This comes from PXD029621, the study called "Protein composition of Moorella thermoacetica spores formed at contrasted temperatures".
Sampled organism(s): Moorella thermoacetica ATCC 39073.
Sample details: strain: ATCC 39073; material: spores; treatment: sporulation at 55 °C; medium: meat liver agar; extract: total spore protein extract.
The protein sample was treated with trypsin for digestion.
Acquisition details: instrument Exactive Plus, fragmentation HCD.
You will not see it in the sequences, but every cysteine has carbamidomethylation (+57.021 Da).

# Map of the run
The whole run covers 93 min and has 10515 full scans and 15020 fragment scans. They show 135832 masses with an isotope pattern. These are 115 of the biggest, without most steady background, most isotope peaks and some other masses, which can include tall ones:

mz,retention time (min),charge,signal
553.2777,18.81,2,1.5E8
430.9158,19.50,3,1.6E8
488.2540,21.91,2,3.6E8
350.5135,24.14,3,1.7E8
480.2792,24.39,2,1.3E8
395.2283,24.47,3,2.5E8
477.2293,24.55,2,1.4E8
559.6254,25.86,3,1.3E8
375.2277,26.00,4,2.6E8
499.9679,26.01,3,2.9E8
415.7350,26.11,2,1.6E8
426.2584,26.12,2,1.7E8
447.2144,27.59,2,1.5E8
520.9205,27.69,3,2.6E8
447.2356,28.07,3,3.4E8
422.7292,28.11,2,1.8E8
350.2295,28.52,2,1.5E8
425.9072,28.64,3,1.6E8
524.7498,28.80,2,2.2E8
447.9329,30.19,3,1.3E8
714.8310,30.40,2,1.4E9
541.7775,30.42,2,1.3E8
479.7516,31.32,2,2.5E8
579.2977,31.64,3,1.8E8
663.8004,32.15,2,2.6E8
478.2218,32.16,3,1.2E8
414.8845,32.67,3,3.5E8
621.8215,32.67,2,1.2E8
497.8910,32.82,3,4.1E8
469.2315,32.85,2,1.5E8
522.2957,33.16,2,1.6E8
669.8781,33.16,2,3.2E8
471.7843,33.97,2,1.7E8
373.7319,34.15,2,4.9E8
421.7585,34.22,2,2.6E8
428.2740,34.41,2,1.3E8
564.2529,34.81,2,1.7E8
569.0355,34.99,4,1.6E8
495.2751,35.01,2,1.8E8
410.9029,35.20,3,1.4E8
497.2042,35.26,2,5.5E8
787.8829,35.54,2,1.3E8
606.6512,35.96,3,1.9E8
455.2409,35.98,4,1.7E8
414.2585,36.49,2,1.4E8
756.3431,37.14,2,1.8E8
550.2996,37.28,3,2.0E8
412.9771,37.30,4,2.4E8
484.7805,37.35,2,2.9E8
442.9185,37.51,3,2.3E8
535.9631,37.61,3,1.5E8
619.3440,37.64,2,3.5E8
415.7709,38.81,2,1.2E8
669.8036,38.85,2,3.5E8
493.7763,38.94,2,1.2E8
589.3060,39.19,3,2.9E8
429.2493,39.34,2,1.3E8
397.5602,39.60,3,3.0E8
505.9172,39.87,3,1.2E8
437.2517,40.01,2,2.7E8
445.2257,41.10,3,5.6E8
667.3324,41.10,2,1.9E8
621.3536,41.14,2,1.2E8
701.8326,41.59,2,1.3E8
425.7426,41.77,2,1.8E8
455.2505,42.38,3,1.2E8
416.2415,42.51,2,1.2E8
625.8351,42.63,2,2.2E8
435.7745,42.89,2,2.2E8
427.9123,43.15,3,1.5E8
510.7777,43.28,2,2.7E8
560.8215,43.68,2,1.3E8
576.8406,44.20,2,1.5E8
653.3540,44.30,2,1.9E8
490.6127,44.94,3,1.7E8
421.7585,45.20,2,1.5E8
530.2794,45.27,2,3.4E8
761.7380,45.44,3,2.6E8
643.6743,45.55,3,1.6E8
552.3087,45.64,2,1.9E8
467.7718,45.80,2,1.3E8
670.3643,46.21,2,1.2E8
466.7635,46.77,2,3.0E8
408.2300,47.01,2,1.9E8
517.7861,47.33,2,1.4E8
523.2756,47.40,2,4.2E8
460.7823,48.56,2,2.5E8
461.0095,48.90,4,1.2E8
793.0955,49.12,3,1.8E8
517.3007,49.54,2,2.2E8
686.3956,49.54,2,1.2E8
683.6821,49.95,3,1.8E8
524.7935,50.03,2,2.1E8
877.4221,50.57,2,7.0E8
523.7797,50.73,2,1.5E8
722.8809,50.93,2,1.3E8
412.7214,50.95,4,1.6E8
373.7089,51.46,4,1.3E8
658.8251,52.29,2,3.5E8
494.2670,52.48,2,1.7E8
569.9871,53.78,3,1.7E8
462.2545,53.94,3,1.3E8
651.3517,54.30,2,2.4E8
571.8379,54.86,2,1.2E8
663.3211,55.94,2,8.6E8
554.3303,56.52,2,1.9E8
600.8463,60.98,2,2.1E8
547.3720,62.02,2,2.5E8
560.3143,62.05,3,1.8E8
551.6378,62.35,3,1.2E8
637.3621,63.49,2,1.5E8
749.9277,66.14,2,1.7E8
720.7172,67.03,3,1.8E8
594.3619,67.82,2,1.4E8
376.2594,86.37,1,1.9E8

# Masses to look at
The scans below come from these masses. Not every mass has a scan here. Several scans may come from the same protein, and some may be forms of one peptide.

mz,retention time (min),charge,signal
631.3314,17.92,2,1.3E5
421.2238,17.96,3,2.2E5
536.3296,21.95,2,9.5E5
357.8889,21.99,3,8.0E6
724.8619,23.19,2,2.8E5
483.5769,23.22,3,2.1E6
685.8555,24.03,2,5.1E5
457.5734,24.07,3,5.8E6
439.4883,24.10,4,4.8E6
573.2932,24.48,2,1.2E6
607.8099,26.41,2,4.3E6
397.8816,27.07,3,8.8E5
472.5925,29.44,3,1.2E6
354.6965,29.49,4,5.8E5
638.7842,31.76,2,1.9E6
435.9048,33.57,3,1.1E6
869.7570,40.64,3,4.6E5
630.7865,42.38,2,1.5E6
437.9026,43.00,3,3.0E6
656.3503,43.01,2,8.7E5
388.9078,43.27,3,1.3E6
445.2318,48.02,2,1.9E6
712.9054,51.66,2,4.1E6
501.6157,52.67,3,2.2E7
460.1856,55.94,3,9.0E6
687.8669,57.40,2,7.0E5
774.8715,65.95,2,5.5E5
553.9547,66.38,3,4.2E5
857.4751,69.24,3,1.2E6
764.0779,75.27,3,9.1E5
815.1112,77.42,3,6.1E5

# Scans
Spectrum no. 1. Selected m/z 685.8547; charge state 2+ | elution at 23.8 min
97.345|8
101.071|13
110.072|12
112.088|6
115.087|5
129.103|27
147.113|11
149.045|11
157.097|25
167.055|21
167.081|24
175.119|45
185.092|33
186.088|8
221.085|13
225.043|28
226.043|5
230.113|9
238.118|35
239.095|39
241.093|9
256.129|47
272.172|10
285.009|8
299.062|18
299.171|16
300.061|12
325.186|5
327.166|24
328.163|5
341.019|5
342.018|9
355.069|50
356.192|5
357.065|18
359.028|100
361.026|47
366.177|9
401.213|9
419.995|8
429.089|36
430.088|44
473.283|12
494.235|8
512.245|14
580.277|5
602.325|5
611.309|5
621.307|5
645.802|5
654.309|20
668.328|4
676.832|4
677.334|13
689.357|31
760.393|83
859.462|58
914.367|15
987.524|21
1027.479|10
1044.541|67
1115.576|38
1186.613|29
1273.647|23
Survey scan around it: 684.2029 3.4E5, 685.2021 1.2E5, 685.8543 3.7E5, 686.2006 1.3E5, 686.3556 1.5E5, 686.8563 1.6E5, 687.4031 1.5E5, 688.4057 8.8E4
Assignments: Imm-Q at 101.071, Imm-R-NH3 at 112.088, a(2) at 157.097, b(2)-H2O at 167.081, y(1) at 175.119, b(2) at 185.092, internal GQ at 186.088, internal SAA at 230.113, b(3)-H2O at 238.118, b(3) at 256.129, a(4) at 299.171, b(4) at 327.166, internal AAGQ at 328.163, internal AGQV at 356.192, b(5)-H2O at 366.177, y(4) at 473.283, b(6)-H2O at 494.235, b(6) at 512.245, y(5) at 602.325, b(7) at 611.309, precursor-NH3++ at 677.334, y(6) at 689.357, y(7) at 760.393, y(8) at 859.462, y(9) at 987.524, y(10) at 1044.541, y(11) at 1115.576, y(12) at 1186.613, y(13) at 1273.647
Assignment: PSAAGQVASEQAVR (confidence 99%)
Protein: FIST N domain protein (Moth_0690, Q2RKM9)

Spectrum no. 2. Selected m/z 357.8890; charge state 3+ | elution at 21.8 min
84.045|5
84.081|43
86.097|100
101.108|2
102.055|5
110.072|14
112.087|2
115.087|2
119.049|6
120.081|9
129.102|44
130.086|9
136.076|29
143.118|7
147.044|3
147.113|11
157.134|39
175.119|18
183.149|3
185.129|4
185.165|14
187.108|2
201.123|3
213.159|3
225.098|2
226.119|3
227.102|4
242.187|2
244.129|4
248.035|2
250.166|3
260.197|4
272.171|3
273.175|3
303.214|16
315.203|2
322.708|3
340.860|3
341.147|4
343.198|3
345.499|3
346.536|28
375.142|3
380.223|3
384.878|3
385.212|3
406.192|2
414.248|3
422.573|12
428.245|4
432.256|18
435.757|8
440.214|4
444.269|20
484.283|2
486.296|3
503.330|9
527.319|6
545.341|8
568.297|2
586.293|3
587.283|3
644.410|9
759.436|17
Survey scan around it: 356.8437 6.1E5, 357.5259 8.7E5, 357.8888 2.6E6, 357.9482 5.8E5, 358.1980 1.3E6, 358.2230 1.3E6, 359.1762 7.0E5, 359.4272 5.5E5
Assignments: Imm-E-H2O at 84.045, Imm-K-NH3 at 84.081, Imm-L/I at 86.097, Imm-K at 101.108, Imm-E at 102.055, Imm-R-NH3 at 112.087, a(2) at 157.134, y(1) at 175.119, b(2) at 185.129, internal VI-CO at 185.165, internal VI at 213.159, internal IK at 242.187, internal KD at 244.129, y(4)++ at 273.175, y(2) at 303.214, y(5)++ at 322.708, internal KDV at 343.198, y(6)++ at 380.223, y(3)-H2O at 414.248, y(3) at 432.256, y(7)-NH3++ at 435.757, y(7)++ at 444.269, b(5) at 527.319, y(4) at 545.341, y(5) at 644.410, y(6) at 759.436
Assignment: AIKDVIEKR (confidence 99%)
Protein: Uncharacterized protein (Moth_1773, Q2RHL5)

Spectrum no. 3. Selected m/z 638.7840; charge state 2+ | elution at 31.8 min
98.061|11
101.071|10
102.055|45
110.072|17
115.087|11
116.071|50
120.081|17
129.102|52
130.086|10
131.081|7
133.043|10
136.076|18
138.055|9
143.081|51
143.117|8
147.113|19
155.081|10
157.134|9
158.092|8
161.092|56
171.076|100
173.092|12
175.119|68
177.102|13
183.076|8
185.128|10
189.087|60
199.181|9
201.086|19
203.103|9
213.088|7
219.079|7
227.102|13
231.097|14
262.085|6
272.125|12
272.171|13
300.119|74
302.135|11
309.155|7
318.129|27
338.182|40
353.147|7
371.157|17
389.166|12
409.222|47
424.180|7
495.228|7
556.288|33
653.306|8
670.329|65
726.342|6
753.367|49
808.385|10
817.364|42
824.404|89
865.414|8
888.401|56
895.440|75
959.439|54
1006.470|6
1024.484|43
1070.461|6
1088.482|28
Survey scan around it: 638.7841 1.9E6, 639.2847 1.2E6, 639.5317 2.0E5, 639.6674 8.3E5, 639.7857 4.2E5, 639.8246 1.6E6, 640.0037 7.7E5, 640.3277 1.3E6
Assignments: Imm-E at 102.055, internal AA-CO at 115.087, Imm-F at 120.081, Imm-Y at 136.076, internal AA at 143.081, y(1)-NH3 at 158.092, a(2) at 161.092, b(2)-H2O at 171.076, internal EA-CO at 173.092, y(1) at 175.119, internal EA-H2O at 183.076, b(2) at 189.087, internal EA at 201.086, internal TE-CO at 203.103, internal TE-H2O at 213.088, internal AM(ox) at 219.079, internal TE at 231.097, internal M(ox)N at 262.085, internal EAA at 272.125, b(3)-H2O at 300.119, internal TEA at 302.135, b(3) at 318.129, y(2) at 338.182, b(4)-H2O at 371.157, b(4) at 389.166, y(3) at 409.222, y(4) at 556.288, y(5)-NH3 at 653.306, y(5) at 670.329, y(6)-CH4SO at 753.367, y(6) at 817.364, y(7)-CH4SO at 824.404, y(7) at 888.401, y(8)-CH4SO at 895.440, y(8) at 959.439, y(9)-CH4SO at 1024.484, y(9) at 1088.482
Assignment: STEAAM(ox)NFAYR (confidence 99%)
Protein: Uncharacterized protein (Moth_1773, Q2RHL5)

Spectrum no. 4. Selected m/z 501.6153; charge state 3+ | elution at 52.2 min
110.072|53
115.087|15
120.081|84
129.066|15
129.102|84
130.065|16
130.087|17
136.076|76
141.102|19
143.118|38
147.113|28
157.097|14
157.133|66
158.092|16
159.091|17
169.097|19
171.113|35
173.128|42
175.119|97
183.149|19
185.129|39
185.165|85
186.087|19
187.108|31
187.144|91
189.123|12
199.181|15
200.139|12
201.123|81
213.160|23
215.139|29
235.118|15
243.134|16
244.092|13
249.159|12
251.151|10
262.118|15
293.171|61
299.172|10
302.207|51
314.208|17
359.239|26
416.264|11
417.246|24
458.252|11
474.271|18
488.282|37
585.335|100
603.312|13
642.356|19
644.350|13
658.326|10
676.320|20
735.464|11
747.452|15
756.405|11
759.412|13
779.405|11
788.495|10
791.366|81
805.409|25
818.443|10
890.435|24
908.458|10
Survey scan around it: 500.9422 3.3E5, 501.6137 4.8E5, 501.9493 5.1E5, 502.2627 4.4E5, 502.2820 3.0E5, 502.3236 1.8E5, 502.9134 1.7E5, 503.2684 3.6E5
Assignments: Imm-Y at 136.076, y(1)-NH3 at 158.092, y(1) at 175.119, y(5)++ at 293.171, y(3) at 417.246, y(4) at 488.282, y(5) at 585.335, b(7) at 805.409
Assignment: KVYEIDGLPALER (confidence 70%)
Protein: FIST N domain protein (Moth_0690, Q2RKM9), if the peptide is right

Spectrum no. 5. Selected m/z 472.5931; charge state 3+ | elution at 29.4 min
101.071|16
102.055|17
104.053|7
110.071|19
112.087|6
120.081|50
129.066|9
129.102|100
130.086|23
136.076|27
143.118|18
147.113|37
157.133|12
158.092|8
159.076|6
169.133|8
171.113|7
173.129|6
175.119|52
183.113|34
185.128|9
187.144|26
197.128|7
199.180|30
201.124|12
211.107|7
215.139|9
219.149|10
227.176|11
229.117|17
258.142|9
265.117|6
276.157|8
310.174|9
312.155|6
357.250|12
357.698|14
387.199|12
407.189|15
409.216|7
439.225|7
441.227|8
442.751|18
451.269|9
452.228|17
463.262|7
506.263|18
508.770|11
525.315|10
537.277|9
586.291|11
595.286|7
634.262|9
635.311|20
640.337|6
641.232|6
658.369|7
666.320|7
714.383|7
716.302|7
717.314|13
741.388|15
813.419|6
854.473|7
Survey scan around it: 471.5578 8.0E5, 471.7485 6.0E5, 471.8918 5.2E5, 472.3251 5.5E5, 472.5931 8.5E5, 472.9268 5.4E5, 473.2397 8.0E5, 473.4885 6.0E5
Assignments: Imm-Q at 101.071, Imm-H at 110.071, Imm-F at 120.081, y(1)-H2O at 129.102, y(1)-NH3 at 130.086, y(1) at 147.113, y(4) at 525.315, y(5) at 640.337, y(6) at 741.388, y(7) at 854.473
Assignment: KTGFQITDHQLK (confidence 90%)
Protein: Ferric uptake regulator, Fur family (Moth_1147, Q2RJC8)

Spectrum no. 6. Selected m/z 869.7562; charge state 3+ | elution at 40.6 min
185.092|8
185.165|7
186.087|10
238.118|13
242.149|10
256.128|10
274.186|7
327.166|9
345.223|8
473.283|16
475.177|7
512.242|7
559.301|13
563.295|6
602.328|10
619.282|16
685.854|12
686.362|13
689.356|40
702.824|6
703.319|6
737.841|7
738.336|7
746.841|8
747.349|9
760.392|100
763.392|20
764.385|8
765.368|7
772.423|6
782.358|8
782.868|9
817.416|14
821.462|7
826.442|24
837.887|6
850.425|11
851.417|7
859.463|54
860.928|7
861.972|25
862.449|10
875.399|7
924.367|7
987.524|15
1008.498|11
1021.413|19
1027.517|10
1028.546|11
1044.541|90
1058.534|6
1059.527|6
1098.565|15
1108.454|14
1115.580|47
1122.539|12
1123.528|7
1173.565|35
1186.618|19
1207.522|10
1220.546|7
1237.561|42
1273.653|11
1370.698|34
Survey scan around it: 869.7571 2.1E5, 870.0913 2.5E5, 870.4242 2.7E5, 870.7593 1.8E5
Relative to scan 1, the neutral mass is about 1236.55 Da heavier. Recurring here: that scan's y(6), y(7), y(8), y(9), y(10), y(11), y(12) and y(13).
Assignments: internal PS at 185.092, internal AN at 186.087, internal PSA-H2O at 238.118, internal PSA at 256.128, y(2) at 274.186, internal PSAA at 327.166, y(3) at 345.223, y(4) at 473.283, internal PSAAGQ at 512.242, b(5) at 559.301, y(5) at 602.328, b(12)++ at 619.282, y(14)++ at 685.854, y(14)++ isotope at 686.362, y(6) at 689.356, b(14)-NH3++ at 702.824, b(14)-NH3++ isotope at 703.319, b(15)-H2O++ at 737.841, b(15)-NH3++ at 738.336, b(15)++ at 746.841, b(15)++ isotope at 747.349, y(7) at 760.392, b(7) at 763.392, b(16)++ at 782.358, b(8) at 850.425, y(8) at 859.463, y(9) at 987.524, b(10) at 1008.498, y(10)-NH3 at 1027.517, y(10) at 1044.541, b(11)-CH4SO at 1058.534, y(11)-NH3 at 1098.565, y(11) at 1115.580, b(11) at 1122.539, b(12)-CH4SO at 1173.565, y(12) at 1186.618, b(12)-NH3 at 1220.546, b(12) at 1237.561, y(13) at 1273.653, y(14) at 1370.698
Assignment: M(ox)RVGVGFSSANDPSAAGQVASEQAVR (confidence 99%)
Protein: FIST N domain protein (Moth_0690, Q2RKM9)

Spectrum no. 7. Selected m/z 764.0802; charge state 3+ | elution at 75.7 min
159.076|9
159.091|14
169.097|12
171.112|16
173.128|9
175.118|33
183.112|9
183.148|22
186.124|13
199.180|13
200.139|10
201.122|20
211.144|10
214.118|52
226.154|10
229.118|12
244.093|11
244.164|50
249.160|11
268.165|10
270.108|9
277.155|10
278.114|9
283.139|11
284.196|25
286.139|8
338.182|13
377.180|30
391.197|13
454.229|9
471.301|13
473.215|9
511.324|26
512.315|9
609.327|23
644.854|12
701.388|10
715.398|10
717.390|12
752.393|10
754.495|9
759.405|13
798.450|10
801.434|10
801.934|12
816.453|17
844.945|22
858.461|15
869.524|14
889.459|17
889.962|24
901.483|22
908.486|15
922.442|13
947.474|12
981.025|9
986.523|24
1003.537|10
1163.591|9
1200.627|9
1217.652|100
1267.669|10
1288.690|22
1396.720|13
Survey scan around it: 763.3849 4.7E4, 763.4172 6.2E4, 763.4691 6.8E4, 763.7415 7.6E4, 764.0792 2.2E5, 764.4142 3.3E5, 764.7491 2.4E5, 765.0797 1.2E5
Assignments: none
Assignment: unidentified

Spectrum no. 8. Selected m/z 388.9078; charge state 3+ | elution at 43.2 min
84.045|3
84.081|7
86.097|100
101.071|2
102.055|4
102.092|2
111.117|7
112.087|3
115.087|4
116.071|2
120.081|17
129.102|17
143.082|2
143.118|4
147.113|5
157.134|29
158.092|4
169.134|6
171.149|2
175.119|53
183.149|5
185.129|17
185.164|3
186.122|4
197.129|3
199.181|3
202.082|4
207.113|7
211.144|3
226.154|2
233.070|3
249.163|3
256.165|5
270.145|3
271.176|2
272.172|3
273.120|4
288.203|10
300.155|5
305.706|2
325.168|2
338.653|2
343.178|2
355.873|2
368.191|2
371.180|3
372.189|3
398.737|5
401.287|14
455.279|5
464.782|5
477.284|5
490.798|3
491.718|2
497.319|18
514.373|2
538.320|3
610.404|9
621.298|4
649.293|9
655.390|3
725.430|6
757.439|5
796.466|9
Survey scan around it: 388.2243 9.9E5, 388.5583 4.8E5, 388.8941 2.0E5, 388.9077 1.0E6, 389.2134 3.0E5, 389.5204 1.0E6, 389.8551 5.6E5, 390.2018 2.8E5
Assignments: Imm-K-NH3 at 84.081, Imm-L/I at 86.097, Imm-R-NH3 at 112.087, internal AA-CO at 115.087, internal AA at 143.082, a(2) at 157.134, y(1)-NH3 at 158.092, y(1) at 175.119, internal LP-CO at 183.149, b(2) at 185.129, internal LP at 211.144, internal PK at 226.154, y(4)++ at 249.163, b(3) at 256.165, y(2) at 272.172, internal LAD at 300.155, y(5)++ at 305.706, y(7)++ at 398.737, y(8)++ at 455.279, y(9)++ at 490.798, y(4) at 497.319, y(5) at 610.404, y(6) at 725.430, y(7) at 796.466
Assignment: LAALADLPKPR (confidence 99%)
Protein: Protease HtpX homolog (htpX, Q2RKK7)

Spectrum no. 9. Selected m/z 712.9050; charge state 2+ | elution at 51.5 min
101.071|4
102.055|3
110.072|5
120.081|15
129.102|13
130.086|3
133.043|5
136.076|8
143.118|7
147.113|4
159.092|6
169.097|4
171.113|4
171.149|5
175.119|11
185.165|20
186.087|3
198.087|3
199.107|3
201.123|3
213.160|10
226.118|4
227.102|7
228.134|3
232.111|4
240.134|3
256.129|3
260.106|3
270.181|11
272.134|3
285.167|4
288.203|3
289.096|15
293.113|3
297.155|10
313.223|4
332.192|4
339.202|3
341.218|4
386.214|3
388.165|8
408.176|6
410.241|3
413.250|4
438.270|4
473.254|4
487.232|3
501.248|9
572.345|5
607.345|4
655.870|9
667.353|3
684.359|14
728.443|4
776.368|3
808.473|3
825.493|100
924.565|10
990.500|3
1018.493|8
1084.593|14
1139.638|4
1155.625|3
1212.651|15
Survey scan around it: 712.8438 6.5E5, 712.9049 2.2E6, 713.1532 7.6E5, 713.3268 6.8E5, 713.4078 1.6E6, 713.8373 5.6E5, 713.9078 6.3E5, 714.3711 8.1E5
Assignments: Imm-C(cam) at 133.043, y(1) at 175.119, a(2) at 185.165, internal NA at 186.087, b(2) at 213.160, internal VGA at 228.134, internal CV-CO at 232.111, internal CV at 260.106, b(3) at 270.181, internal GAC at 289.096, a(4) at 313.223, b(4) at 341.218, internal VGAC at 388.165, y(8)++ at 413.250, a(5) at 473.254, b(5) at 501.248, y(5) at 572.345, y(7) at 728.443, y(8)-NH3 at 808.473, y(8) at 825.493, y(9) at 924.565, y(10) at 1084.593, y(11) at 1155.625, y(12) at 1212.651
Assignment: LVGACVPGVIVNAR (confidence 99%)
Protein: FIST N domain protein (Moth_0690, Q2RKM9)

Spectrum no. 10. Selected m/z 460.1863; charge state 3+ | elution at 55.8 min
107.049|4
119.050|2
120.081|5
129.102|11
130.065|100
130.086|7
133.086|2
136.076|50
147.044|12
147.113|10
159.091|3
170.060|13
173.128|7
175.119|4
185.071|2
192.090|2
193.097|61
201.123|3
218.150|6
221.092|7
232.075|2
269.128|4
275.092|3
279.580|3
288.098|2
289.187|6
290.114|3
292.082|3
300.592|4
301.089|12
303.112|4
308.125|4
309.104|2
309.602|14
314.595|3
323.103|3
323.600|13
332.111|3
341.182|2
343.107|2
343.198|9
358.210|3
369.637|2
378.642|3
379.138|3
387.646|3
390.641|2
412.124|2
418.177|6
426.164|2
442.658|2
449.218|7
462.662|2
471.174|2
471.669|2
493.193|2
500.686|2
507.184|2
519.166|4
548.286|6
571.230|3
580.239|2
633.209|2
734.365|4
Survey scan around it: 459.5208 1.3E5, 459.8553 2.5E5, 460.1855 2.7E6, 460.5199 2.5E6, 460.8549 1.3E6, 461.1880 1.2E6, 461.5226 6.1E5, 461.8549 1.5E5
Assignments: none
Assignment: unknown

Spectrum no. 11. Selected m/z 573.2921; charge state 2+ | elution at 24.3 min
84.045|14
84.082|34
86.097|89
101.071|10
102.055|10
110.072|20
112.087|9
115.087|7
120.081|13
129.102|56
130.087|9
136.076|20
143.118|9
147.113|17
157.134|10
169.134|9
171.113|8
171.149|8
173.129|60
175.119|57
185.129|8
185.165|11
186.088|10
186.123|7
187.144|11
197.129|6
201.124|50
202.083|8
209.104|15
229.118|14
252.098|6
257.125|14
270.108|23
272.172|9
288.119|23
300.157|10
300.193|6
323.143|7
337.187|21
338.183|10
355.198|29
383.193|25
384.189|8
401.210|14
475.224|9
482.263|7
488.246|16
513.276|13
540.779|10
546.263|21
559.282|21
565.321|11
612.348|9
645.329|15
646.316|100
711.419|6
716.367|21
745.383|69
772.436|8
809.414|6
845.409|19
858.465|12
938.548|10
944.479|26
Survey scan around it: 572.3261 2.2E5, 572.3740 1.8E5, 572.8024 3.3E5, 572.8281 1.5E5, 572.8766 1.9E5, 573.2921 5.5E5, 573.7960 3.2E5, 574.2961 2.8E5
Assignments: Imm-E-H2O at 84.045, Imm-L/I at 86.097, a(1) at 102.055, Imm-R-NH3 at 112.087, y(1) at 175.119, b(3)-H2O at 270.108, b(3) at 288.119, internal IVS at 300.193, b(4)-H2O at 383.193, y(3)-NH3 at 384.189, b(5)-H2O at 482.263, y(4) at 488.246, y(5) at 559.282, y(6) at 646.316, b(8) at 745.383, y(8) at 858.465
Assignment: EGTIVSASPER (confidence 99%)
Protein: aminodeoxychorismate synthase (Moth_2108, Q2RGN9)

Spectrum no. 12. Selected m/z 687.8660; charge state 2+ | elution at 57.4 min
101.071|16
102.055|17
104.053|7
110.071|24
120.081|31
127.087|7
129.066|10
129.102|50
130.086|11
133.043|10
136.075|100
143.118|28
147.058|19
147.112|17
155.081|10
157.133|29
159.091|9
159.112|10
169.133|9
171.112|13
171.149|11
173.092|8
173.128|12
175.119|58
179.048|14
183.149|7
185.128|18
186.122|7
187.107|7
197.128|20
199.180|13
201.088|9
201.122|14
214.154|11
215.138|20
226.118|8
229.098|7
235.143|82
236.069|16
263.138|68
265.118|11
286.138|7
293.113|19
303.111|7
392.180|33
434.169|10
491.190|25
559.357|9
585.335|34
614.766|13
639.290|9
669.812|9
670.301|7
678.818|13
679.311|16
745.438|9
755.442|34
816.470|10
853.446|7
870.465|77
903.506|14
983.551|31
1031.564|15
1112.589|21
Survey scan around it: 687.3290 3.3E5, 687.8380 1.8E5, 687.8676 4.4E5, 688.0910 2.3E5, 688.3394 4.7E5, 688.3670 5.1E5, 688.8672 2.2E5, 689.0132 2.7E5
Assignments: Imm-E at 102.055, Imm-Y at 136.075, internal GL-CO at 143.118, internal AL-CO at 157.133, internal GL at 171.112, y(1) at 175.119, internal AL at 185.128, a(2) at 235.143, b(2) at 263.138, internal YE-CO at 265.118, internal IDG at 286.138, internal YE at 293.113, b(3) at 392.180, y(5) at 585.335, y(7) at 755.442, y(8)-NH3 at 853.446, y(8) at 870.465, y(9) at 983.551, y(10) at 1112.589
Assignment: VYEIDGLPALER (confidence 99%)
Protein: FIST N domain protein (Moth_0690, Q2RKM9)

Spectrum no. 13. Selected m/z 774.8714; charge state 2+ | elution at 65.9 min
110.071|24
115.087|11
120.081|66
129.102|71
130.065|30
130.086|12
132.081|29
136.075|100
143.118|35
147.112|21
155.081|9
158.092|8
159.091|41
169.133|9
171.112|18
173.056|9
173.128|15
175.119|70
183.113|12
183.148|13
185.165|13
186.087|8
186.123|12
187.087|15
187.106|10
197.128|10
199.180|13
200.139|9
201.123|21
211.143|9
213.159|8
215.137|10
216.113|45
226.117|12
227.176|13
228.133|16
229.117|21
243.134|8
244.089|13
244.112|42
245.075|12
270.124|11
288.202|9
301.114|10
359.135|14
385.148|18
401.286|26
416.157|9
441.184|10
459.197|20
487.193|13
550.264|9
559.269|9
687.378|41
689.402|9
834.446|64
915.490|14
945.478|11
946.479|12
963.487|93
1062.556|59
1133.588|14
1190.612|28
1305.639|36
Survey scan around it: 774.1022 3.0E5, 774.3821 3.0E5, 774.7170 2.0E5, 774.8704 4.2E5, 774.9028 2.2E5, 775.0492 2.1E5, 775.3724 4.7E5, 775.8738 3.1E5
Assignments: y(1)-H2O at 129.102, y(1)-NH3 at 130.086, y(1) at 147.112, Imm-W at 159.091, a(2) at 216.113, b(3) at 359.135, y(9) at 1190.612, y(10) at 1305.639
Assignment: GWDIPRMRENM(ox)K (confidence 25%); GWDIPRM(ox)RENMK (confidence 20%)
The site of the modification is ambiguous.
Protein: BREX system Lon protease-like BrxL N-terminal domain-containing protein (MOOR_17800, A0A1J5JT50, Neomoorella thermoacetica), if the peptide is right

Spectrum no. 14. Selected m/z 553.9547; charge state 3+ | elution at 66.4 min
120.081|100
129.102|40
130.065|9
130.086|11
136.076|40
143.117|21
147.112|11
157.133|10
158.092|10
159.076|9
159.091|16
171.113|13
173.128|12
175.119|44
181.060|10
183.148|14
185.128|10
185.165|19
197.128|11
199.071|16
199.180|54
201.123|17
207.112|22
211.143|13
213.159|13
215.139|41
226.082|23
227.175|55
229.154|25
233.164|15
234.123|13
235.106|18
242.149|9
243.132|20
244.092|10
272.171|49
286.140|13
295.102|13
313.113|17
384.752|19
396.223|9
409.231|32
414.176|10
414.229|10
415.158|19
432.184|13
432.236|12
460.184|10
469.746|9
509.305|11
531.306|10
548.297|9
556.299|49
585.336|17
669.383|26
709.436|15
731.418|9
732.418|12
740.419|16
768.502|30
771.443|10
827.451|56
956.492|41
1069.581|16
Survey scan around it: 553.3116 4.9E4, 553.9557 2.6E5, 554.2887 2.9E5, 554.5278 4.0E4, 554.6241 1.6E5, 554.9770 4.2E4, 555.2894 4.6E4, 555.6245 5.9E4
Assignments: Imm-F at 120.081, y(1)-NH3 at 158.092, y(1) at 175.119, b(2)-H2O at 226.082, b(2) at 244.092, y(2) at 272.171, b(3)-H2O at 313.113, y(3) at 409.231, y(7)++ at 414.229, b(4)-H2O at 460.184, y(8)-H2O++ at 469.746, y(4) at 556.299, y(5) at 669.383, y(6) at 740.419, y(7) at 827.451, y(8) at 956.492, y(9) at 1069.581
Assignment: ENSFLLESALFHPR (confidence 99%)
Protein: aminodeoxychorismate synthase (Moth_2108, Q2RGN9)

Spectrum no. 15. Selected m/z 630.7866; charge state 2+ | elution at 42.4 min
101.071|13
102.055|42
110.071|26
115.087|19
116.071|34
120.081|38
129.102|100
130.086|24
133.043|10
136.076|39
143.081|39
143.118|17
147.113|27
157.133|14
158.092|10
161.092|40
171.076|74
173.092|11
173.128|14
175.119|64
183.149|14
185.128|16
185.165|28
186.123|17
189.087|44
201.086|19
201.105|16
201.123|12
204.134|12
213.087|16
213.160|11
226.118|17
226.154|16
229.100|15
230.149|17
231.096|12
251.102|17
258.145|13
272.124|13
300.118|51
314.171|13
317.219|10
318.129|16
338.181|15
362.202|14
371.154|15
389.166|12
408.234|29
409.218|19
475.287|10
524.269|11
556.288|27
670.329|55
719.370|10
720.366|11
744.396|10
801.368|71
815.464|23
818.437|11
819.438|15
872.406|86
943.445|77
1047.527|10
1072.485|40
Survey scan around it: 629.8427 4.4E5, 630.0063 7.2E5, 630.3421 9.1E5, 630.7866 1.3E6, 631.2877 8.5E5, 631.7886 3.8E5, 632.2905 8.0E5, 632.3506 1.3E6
Relative to scan 3, the neutral mass is about 15.99 Da lighter. Recurring here: that scan's b(2), b(3), b(4), y(1), y(2), y(3), y(4) and y(5). Shifted by that mass: that scan's y(6) to 801.368, y(7) to 872.406, y(8) to 943.445, y(9) to 1072.485.
Assignments: Imm-E at 102.055, internal AA-CO at 115.087, Imm-F at 120.081, Imm-Y at 136.076, internal AA at 143.081, y(1)-NH3 at 158.092, a(2) at 161.092, b(2)-H2O at 171.076, internal EA-CO at 173.092, y(1) at 175.119, b(2) at 189.087, internal EA at 201.086, internal TE-H2O at 213.087, internal TE at 231.096, internal EAA at 272.124, b(3)-H2O at 300.118, b(3) at 318.129, y(2) at 338.181, b(4)-H2O at 371.154, b(4) at 389.166, y(3) at 409.218, y(4) at 556.288, y(5) at 670.329, y(6) at 801.368, y(7) at 872.406, y(8) at 943.445, y(9) at 1072.485
Assignment: STEAAMNFAYR (confidence 99%)
Protein: Uncharacterized protein (Moth_1773, Q2RHL5)

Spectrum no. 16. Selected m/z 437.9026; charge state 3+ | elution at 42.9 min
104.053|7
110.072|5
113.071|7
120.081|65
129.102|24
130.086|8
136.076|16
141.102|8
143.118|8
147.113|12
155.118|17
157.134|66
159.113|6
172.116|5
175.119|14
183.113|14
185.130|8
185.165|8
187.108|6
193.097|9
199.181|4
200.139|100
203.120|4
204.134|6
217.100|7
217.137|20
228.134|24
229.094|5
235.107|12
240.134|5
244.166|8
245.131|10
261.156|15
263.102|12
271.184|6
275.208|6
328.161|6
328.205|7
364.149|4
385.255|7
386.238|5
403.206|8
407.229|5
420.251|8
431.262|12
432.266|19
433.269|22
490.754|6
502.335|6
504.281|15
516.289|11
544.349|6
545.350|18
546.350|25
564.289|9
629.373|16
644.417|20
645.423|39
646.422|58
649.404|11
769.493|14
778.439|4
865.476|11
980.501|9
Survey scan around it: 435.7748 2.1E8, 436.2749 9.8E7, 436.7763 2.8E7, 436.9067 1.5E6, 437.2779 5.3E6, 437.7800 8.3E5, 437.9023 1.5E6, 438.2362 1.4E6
Assignments: Imm-F at 120.081, y(1)-H2O at 129.102, y(1)-NH3 at 130.086, y(1) at 147.113, a(2) at 157.134, b(2) at 185.130, y(2) at 275.208, internal SEF at 364.149, y(3)-H2O at 385.255, y(3)-NH3 at 386.238, y(8)++ at 490.754, y(4) at 502.335, y(9)++ at 564.289, y(5) at 649.404, y(6) at 778.439, y(7) at 865.476, y(8) at 980.501
Assignment: AIFDSEFVQKK (confidence 99%)
Protein: Uncharacterized protein (Moth_1773, Q2RHL5)

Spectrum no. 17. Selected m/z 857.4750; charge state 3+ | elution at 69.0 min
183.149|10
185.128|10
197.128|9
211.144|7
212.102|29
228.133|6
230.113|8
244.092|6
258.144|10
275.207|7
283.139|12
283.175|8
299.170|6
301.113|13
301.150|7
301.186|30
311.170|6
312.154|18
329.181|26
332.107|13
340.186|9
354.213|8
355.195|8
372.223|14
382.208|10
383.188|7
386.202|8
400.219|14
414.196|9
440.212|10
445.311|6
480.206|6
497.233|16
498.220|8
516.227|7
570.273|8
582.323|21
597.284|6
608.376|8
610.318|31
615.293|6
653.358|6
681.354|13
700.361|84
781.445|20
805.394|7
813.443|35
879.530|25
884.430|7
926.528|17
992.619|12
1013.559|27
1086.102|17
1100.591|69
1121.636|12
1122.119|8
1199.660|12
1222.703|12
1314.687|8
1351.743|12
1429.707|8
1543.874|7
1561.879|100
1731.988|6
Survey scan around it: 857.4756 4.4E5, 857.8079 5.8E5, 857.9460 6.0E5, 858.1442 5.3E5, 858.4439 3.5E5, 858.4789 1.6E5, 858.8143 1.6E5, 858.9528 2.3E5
Assignments: b(3)-H2O at 212.102, internal GVA at 228.133, b(3) at 230.113, internal TGV at 258.144, y(2) at 275.207, internal QGI at 299.170, internal DQG at 301.113, a(4) at 301.186, b(4)-H2O at 311.170, internal PVD at 312.154, b(4) at 329.181, internal PIE at 340.186, a(5) at 372.223, b(5)-H2O at 382.208, b(5) at 400.219, internal DQGI at 414.196, internal PVDQ at 440.212, y(4) at 445.311, internal PVDQG at 497.233, internal PIETE at 570.273, y(5) at 608.376, internal PVDQGI at 610.318, y(14)++ at 781.445, y(8) at 879.530, y(9) at 992.619, y(20)++ at 1086.102, y(23)++ at 1199.660, y(11) at 1222.703, y(12) at 1351.743, y(14)-H2O at 1543.874, y(14) at 1561.879, y(16) at 1731.988
Assignment: ATGVAPVDQGIPIETEIGTLYGIKK (confidence 99%)
Protein: Uncharacterized protein (Moth_1773, Q2RHL5)
Probable co-eluting peptide: LATDDVSSLLPALEDR, 2+, precursor 857.95. Ions: b(2) at 185.128, b(5) at 516.227, b(6) at 615.293, y(6) at 700.361, y(7) at 813.443, y(8) at 926.528, y(9) at 1013.559, y(10) at 1100.591, y(12) at 1314.687, y(13) at 1429.707

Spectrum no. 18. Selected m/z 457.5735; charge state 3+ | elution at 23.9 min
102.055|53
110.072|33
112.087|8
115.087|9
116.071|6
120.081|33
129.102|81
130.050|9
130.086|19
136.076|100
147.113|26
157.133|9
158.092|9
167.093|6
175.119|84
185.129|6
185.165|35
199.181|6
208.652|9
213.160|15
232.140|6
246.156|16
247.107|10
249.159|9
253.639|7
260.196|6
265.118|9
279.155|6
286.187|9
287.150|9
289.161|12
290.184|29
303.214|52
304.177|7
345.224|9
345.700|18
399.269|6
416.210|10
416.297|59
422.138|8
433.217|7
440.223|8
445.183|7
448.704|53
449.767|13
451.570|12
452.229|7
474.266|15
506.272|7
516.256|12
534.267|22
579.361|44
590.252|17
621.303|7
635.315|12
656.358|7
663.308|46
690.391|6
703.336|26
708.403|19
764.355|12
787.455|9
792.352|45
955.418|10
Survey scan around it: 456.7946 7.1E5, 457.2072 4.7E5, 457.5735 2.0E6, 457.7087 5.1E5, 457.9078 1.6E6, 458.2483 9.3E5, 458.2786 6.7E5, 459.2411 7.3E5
Assignments: Imm-E at 102.055, Imm-R-NH3 at 112.087, Imm-F at 120.081, Imm-Y at 136.076, y(1)-NH3 at 158.092, y(1) at 175.119, y(3)++ at 208.652, y(2)-NH3 at 286.187, b(2)-NH3 at 287.150, y(4)++ at 290.184, y(2) at 303.214, b(2) at 304.177, y(5)-H2O++ at 345.700, y(3)-NH3 at 399.269, y(3) at 416.297, b(3) at 433.217, precursor-H2O+++ at 451.570, a(4) at 506.272, b(4)-H2O at 516.256, b(4) at 534.267, y(4) at 579.361, a(5) at 635.315, b(5) at 663.308, y(5)-H2O at 690.391, y(5) at 708.403, a(6) at 764.355, b(6) at 792.352, b(7) at 955.418
Assignment: FRETEEYIKR (confidence 99%)
Protein: Uncharacterized protein (Moth_1773, Q2RHL5)

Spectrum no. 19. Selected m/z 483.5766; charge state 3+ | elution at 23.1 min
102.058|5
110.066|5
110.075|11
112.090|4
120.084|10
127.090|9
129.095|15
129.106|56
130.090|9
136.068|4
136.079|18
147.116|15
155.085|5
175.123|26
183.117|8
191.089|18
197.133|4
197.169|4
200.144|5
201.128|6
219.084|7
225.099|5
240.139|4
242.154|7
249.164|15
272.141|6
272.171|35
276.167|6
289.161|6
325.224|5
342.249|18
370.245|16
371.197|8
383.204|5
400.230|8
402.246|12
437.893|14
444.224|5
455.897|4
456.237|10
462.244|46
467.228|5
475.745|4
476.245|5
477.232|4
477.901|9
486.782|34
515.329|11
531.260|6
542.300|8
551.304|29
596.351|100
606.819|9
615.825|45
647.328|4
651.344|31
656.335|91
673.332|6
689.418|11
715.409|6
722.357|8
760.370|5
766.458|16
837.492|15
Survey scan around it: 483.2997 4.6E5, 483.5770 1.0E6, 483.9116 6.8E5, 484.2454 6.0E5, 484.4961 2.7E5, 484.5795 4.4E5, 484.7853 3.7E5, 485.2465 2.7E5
Assignments: y(2) at 289.161, y(3) at 402.246, precursor-CH4SO+++ at 462.244, precursor-NH3+++ at 477.901, y(8)++ at 486.782, y(4) at 515.329, y(9)-H2O++ at 542.300, y(9)++ at 551.304, y(10)-H2O++ at 606.819, y(10)++ at 615.825, y(11)++ at 651.344, y(6) at 715.409
Assignment: M(ox)AEETRAEIINR (confidence 99%)
Protein: ATP synthase subunit b (atpF, Q2RFX5)
Probable co-eluting peptide: KAGIPVPAGR, 2+, precursor 483.30. Ions: b(4) at 370.245, y(4) at 400.230, y(6) at 596.351, y(8) at 766.458, y(9) at 837.492

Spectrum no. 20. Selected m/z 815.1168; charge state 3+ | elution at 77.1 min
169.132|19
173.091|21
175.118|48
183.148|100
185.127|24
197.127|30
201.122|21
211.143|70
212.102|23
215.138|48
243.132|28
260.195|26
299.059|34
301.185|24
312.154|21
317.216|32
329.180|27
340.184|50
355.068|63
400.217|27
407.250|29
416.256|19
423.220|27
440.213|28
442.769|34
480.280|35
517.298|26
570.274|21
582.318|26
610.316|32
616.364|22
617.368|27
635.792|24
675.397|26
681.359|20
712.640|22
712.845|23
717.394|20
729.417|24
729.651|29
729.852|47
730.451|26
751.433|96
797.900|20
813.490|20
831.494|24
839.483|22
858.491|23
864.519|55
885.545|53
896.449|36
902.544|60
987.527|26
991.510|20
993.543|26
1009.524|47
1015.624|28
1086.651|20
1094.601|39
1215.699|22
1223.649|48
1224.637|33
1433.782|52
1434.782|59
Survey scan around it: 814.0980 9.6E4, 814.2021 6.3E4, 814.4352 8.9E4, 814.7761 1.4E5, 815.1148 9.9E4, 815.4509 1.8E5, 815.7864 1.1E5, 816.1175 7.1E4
Assignments: b(2) at 173.091, b(3)-H2O at 212.102, y(2) at 260.195, a(4) at 301.185, internal PVD at 312.154, y(3) at 317.216, b(4) at 329.180, internal PIE at 340.184, b(5) at 400.217, internal PVDQ at 440.213, y(4) at 480.280, internal PIETE at 570.274, internal PVDQGI at 610.316, y(13)++ at 717.394, y(7) at 751.433, y(8) at 864.519, b(10) at 896.449, b(11)-H2O at 991.510, y(9) at 993.543, b(11) at 1009.524, y(10) at 1094.601, y(11) at 1223.649, y(13) at 1433.782, y(13) isotope at 1434.782
Assignment: ATGVAPVDQGIPIETEIGTLYGIK as its M+1 isotope (confidence 90%)
Protein: Uncharacterized protein (Moth_1773, Q2RHL5)

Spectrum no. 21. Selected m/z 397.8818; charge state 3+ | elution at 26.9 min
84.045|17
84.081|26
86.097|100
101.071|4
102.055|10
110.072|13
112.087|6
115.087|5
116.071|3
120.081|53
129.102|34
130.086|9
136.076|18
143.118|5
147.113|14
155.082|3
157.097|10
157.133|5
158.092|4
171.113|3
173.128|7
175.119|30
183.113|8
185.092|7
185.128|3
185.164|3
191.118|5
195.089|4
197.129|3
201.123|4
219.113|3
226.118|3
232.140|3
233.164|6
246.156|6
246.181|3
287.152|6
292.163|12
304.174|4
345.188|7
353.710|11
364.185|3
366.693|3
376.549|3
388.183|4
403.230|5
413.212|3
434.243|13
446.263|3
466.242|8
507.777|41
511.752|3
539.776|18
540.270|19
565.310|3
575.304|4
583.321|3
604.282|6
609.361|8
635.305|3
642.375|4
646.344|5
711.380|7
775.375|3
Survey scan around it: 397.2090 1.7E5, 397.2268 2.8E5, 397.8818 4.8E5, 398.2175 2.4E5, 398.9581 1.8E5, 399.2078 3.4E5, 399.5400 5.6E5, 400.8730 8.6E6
Assignments: Imm-E-H2O at 84.045, Imm-L/I at 86.097, Imm-E at 102.055, Imm-R-NH3 at 112.087, Imm-F at 120.081, y(1)-NH3 at 158.092, y(1) at 175.119, internal PGA at 226.118, a(2) at 233.164, precursor-CH4SO+++ at 376.549, y(3) at 403.230, y(8)-CH4SO++ at 434.243, y(8)++ at 466.242, y(9)-CH4SO++ at 507.777, y(9)++ at 539.776, y(5)-NH3 at 604.282, b(6) at 642.375, y(7)-CH4SO at 711.380, y(7) at 775.375
Assignment: LFRPGAM(ox)VER (confidence 99%)
Protein: aminodeoxychorismate synthase (Moth_2108, Q2RGN9)

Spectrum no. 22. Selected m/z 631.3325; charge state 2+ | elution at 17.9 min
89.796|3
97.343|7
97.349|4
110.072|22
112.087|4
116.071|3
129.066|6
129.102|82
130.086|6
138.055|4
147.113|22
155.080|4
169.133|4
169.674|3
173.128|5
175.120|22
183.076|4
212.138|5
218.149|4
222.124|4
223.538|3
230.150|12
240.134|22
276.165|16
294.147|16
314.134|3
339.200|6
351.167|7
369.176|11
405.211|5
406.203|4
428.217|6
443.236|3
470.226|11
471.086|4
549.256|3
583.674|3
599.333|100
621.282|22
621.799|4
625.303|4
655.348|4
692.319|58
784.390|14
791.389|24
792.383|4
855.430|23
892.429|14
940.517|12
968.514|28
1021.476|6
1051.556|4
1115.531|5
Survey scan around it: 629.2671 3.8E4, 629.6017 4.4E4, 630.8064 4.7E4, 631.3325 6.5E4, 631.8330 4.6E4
Assignments: Imm-R-NH3 at 112.087, y(1)-H2O at 129.102, y(1)-NH3 at 130.086, y(1) at 147.113, y(2)-CH4SO at 230.150, y(2) at 294.147, b(8)++ at 428.217, precursor-CH4SO++ at 599.333, b(6) at 655.348, b(7) at 784.390, b(8) at 855.430, a(9) at 940.517, b(9) at 968.514, b(10) at 1115.531
Assignment: VRQAAEEALM(ox)K (confidence 99%)
Protein: Uncharacterized protein (Moth_1773, Q2RHL5)

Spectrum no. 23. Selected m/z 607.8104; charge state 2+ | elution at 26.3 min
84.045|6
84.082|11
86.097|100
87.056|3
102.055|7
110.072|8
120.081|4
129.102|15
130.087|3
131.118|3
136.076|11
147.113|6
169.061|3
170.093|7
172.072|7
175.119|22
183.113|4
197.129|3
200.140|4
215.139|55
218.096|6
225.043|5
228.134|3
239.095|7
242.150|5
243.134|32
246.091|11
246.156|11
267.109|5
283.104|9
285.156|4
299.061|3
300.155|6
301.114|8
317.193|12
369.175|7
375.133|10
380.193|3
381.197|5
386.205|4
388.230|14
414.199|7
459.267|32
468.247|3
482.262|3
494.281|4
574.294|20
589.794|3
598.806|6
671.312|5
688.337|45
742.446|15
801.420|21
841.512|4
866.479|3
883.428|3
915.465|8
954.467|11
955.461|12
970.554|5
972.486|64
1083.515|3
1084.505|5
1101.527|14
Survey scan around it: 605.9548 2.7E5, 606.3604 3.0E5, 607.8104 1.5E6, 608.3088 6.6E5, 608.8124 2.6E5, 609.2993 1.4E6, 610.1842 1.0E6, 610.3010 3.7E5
Assignments: Imm-E-H2O at 84.045, Imm-L/I at 86.097, Imm-N at 87.056, Imm-E at 102.055, internal GN at 172.072, y(1) at 175.119, internal NL-CO at 200.140, a(2) at 215.139, internal NL at 228.134, b(2) at 243.134, y(2) at 246.156, internal EGN-H2O at 283.104, internal GNL at 285.156, b(3) at 300.155, internal EGN at 301.114, y(3) at 317.193, a(4) at 386.205, y(4) at 388.230, b(4) at 414.199, y(5) at 459.267, y(6) at 574.294, precursor-H2O++ at 598.806, y(7)-NH3 at 671.312, y(7) at 688.337, y(8) at 801.420, y(9) at 915.465, y(10)-H2O at 954.467, y(10)-NH3 at 955.461, y(10) at 972.486, y(11)-H2O at 1083.515, y(11)-NH3 at 1084.505, y(11) at 1101.527
Assignment: IEGNLNDAAAAR (confidence 99%)
Protein: ATP synthase subunit b (atpF, Q2RFX5)

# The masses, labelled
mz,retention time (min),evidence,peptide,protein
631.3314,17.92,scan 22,VRQAAEEALM(ox)K,Uncharacterized protein (Q2RHL5)
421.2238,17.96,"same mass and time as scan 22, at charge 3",VRQAAEEALM(ox)K,Uncharacterized protein (Q2RHL5)
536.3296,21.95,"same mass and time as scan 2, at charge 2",AIKDVIEKR,Uncharacterized protein (Q2RHL5)
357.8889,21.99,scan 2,AIKDVIEKR,Uncharacterized protein (Q2RHL5)
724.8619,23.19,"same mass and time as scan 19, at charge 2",M(ox)AEETRAEIINR,atpF
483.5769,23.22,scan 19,M(ox)AEETRAEIINR,atpF
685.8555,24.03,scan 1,PSAAGQVASEQAVR,FIST N domain protein (Q2RKM9)
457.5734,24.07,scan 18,FRETEEYIKR,Uncharacterized protein (Q2RHL5)
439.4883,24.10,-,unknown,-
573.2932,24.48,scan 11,EGTIVSASPER,aminodeoxychorismate synthase (Q2RGN9)
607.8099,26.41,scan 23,IEGNLNDAAAAR,atpF
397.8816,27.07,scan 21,LFRPGAM(ox)VER,aminodeoxychorismate synthase (Q2RGN9)
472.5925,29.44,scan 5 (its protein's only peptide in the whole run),KTGFQITDHQLK,"Ferric uptake regulator, Fur family (Q2RJC8) (rests on one peptide)"
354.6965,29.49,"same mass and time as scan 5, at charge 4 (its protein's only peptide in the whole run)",KTGFQITDHQLK,"Ferric uptake regulator, Fur family (Q2RJC8) (rests on one peptide)"
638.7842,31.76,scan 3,STEAAM(ox)NFAYR,Uncharacterized protein (Q2RHL5)
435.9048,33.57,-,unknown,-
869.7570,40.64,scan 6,M(ox)RVGVGFSSANDPSAAGQVASEQAVR,FIST N domain protein (Q2RKM9)
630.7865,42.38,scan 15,STEAAMNFAYR,Uncharacterized protein (Q2RHL5)
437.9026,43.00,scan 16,AIFDSEFVQKK,Uncharacterized protein (Q2RHL5)
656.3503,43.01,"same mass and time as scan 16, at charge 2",AIFDSEFVQKK,Uncharacterized protein (Q2RHL5)
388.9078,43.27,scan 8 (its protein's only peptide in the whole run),LAALADLPKPR,htpX (rests on one peptide)
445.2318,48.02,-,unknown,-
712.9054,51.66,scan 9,LVGACVPGVIVNAR,FIST N domain protein (Q2RKM9)
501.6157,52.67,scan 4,KVYEIDGLPALER (uncertain),"FIST N domain protein (Q2RKM9), if the peptide is right"
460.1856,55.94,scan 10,unknown,-
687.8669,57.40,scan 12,VYEIDGLPALER,FIST N domain protein (Q2RKM9)
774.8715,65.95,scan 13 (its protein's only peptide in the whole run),GWDIPRMRENM(ox)K (only a guess),"BREX system Lon protease-like BrxL N-terminal domain-containing protein (A0A1J5JT50), if the peptide is right (rests on one peptide)"
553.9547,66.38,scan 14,ENSFLLESALFHPR,aminodeoxychorismate synthase (Q2RGN9)
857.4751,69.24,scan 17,ATGVAPVDQGIPIETEIGTLYGIKK,Uncharacterized protein (Q2RHL5)
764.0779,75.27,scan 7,unknown,-
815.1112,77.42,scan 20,ATGVAPVDQGIPIETEIGTLYGIK as its M+1 isotope,Uncharacterized protein (Q2RHL5)

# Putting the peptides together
- Scans 1, 6, 9 and 12: 4 peptides of FIST N domain protein (Moth_0690, Q2RKM9). These scans cover residues 1-26, 60-73 and 215-226 of its 376 residues. Scan 4 may belong here too.
- Scans 2, 3, 15, 16, 17, 18, 20 and 22: 7 peptides of Uncharacterized protein (Moth_1773, Q2RHL5). These scans cover residues 58-68, 103-111, 127-136, 147-171, 230-240 and 409-419 of its 480 residues.
- Scans 11, 14 and 21: 3 peptides of aminodeoxychorismate synthase (Moth_2108, Q2RGN9). These scans cover residues 26-39, 63-72 and 262-272 of its 466 residues.
- Scans 19 and 23: 2 peptides of ATP synthase subunit b (atpF, Q2RFX5). These scans cover residues 48-59 and 90-101 of its 168 residues.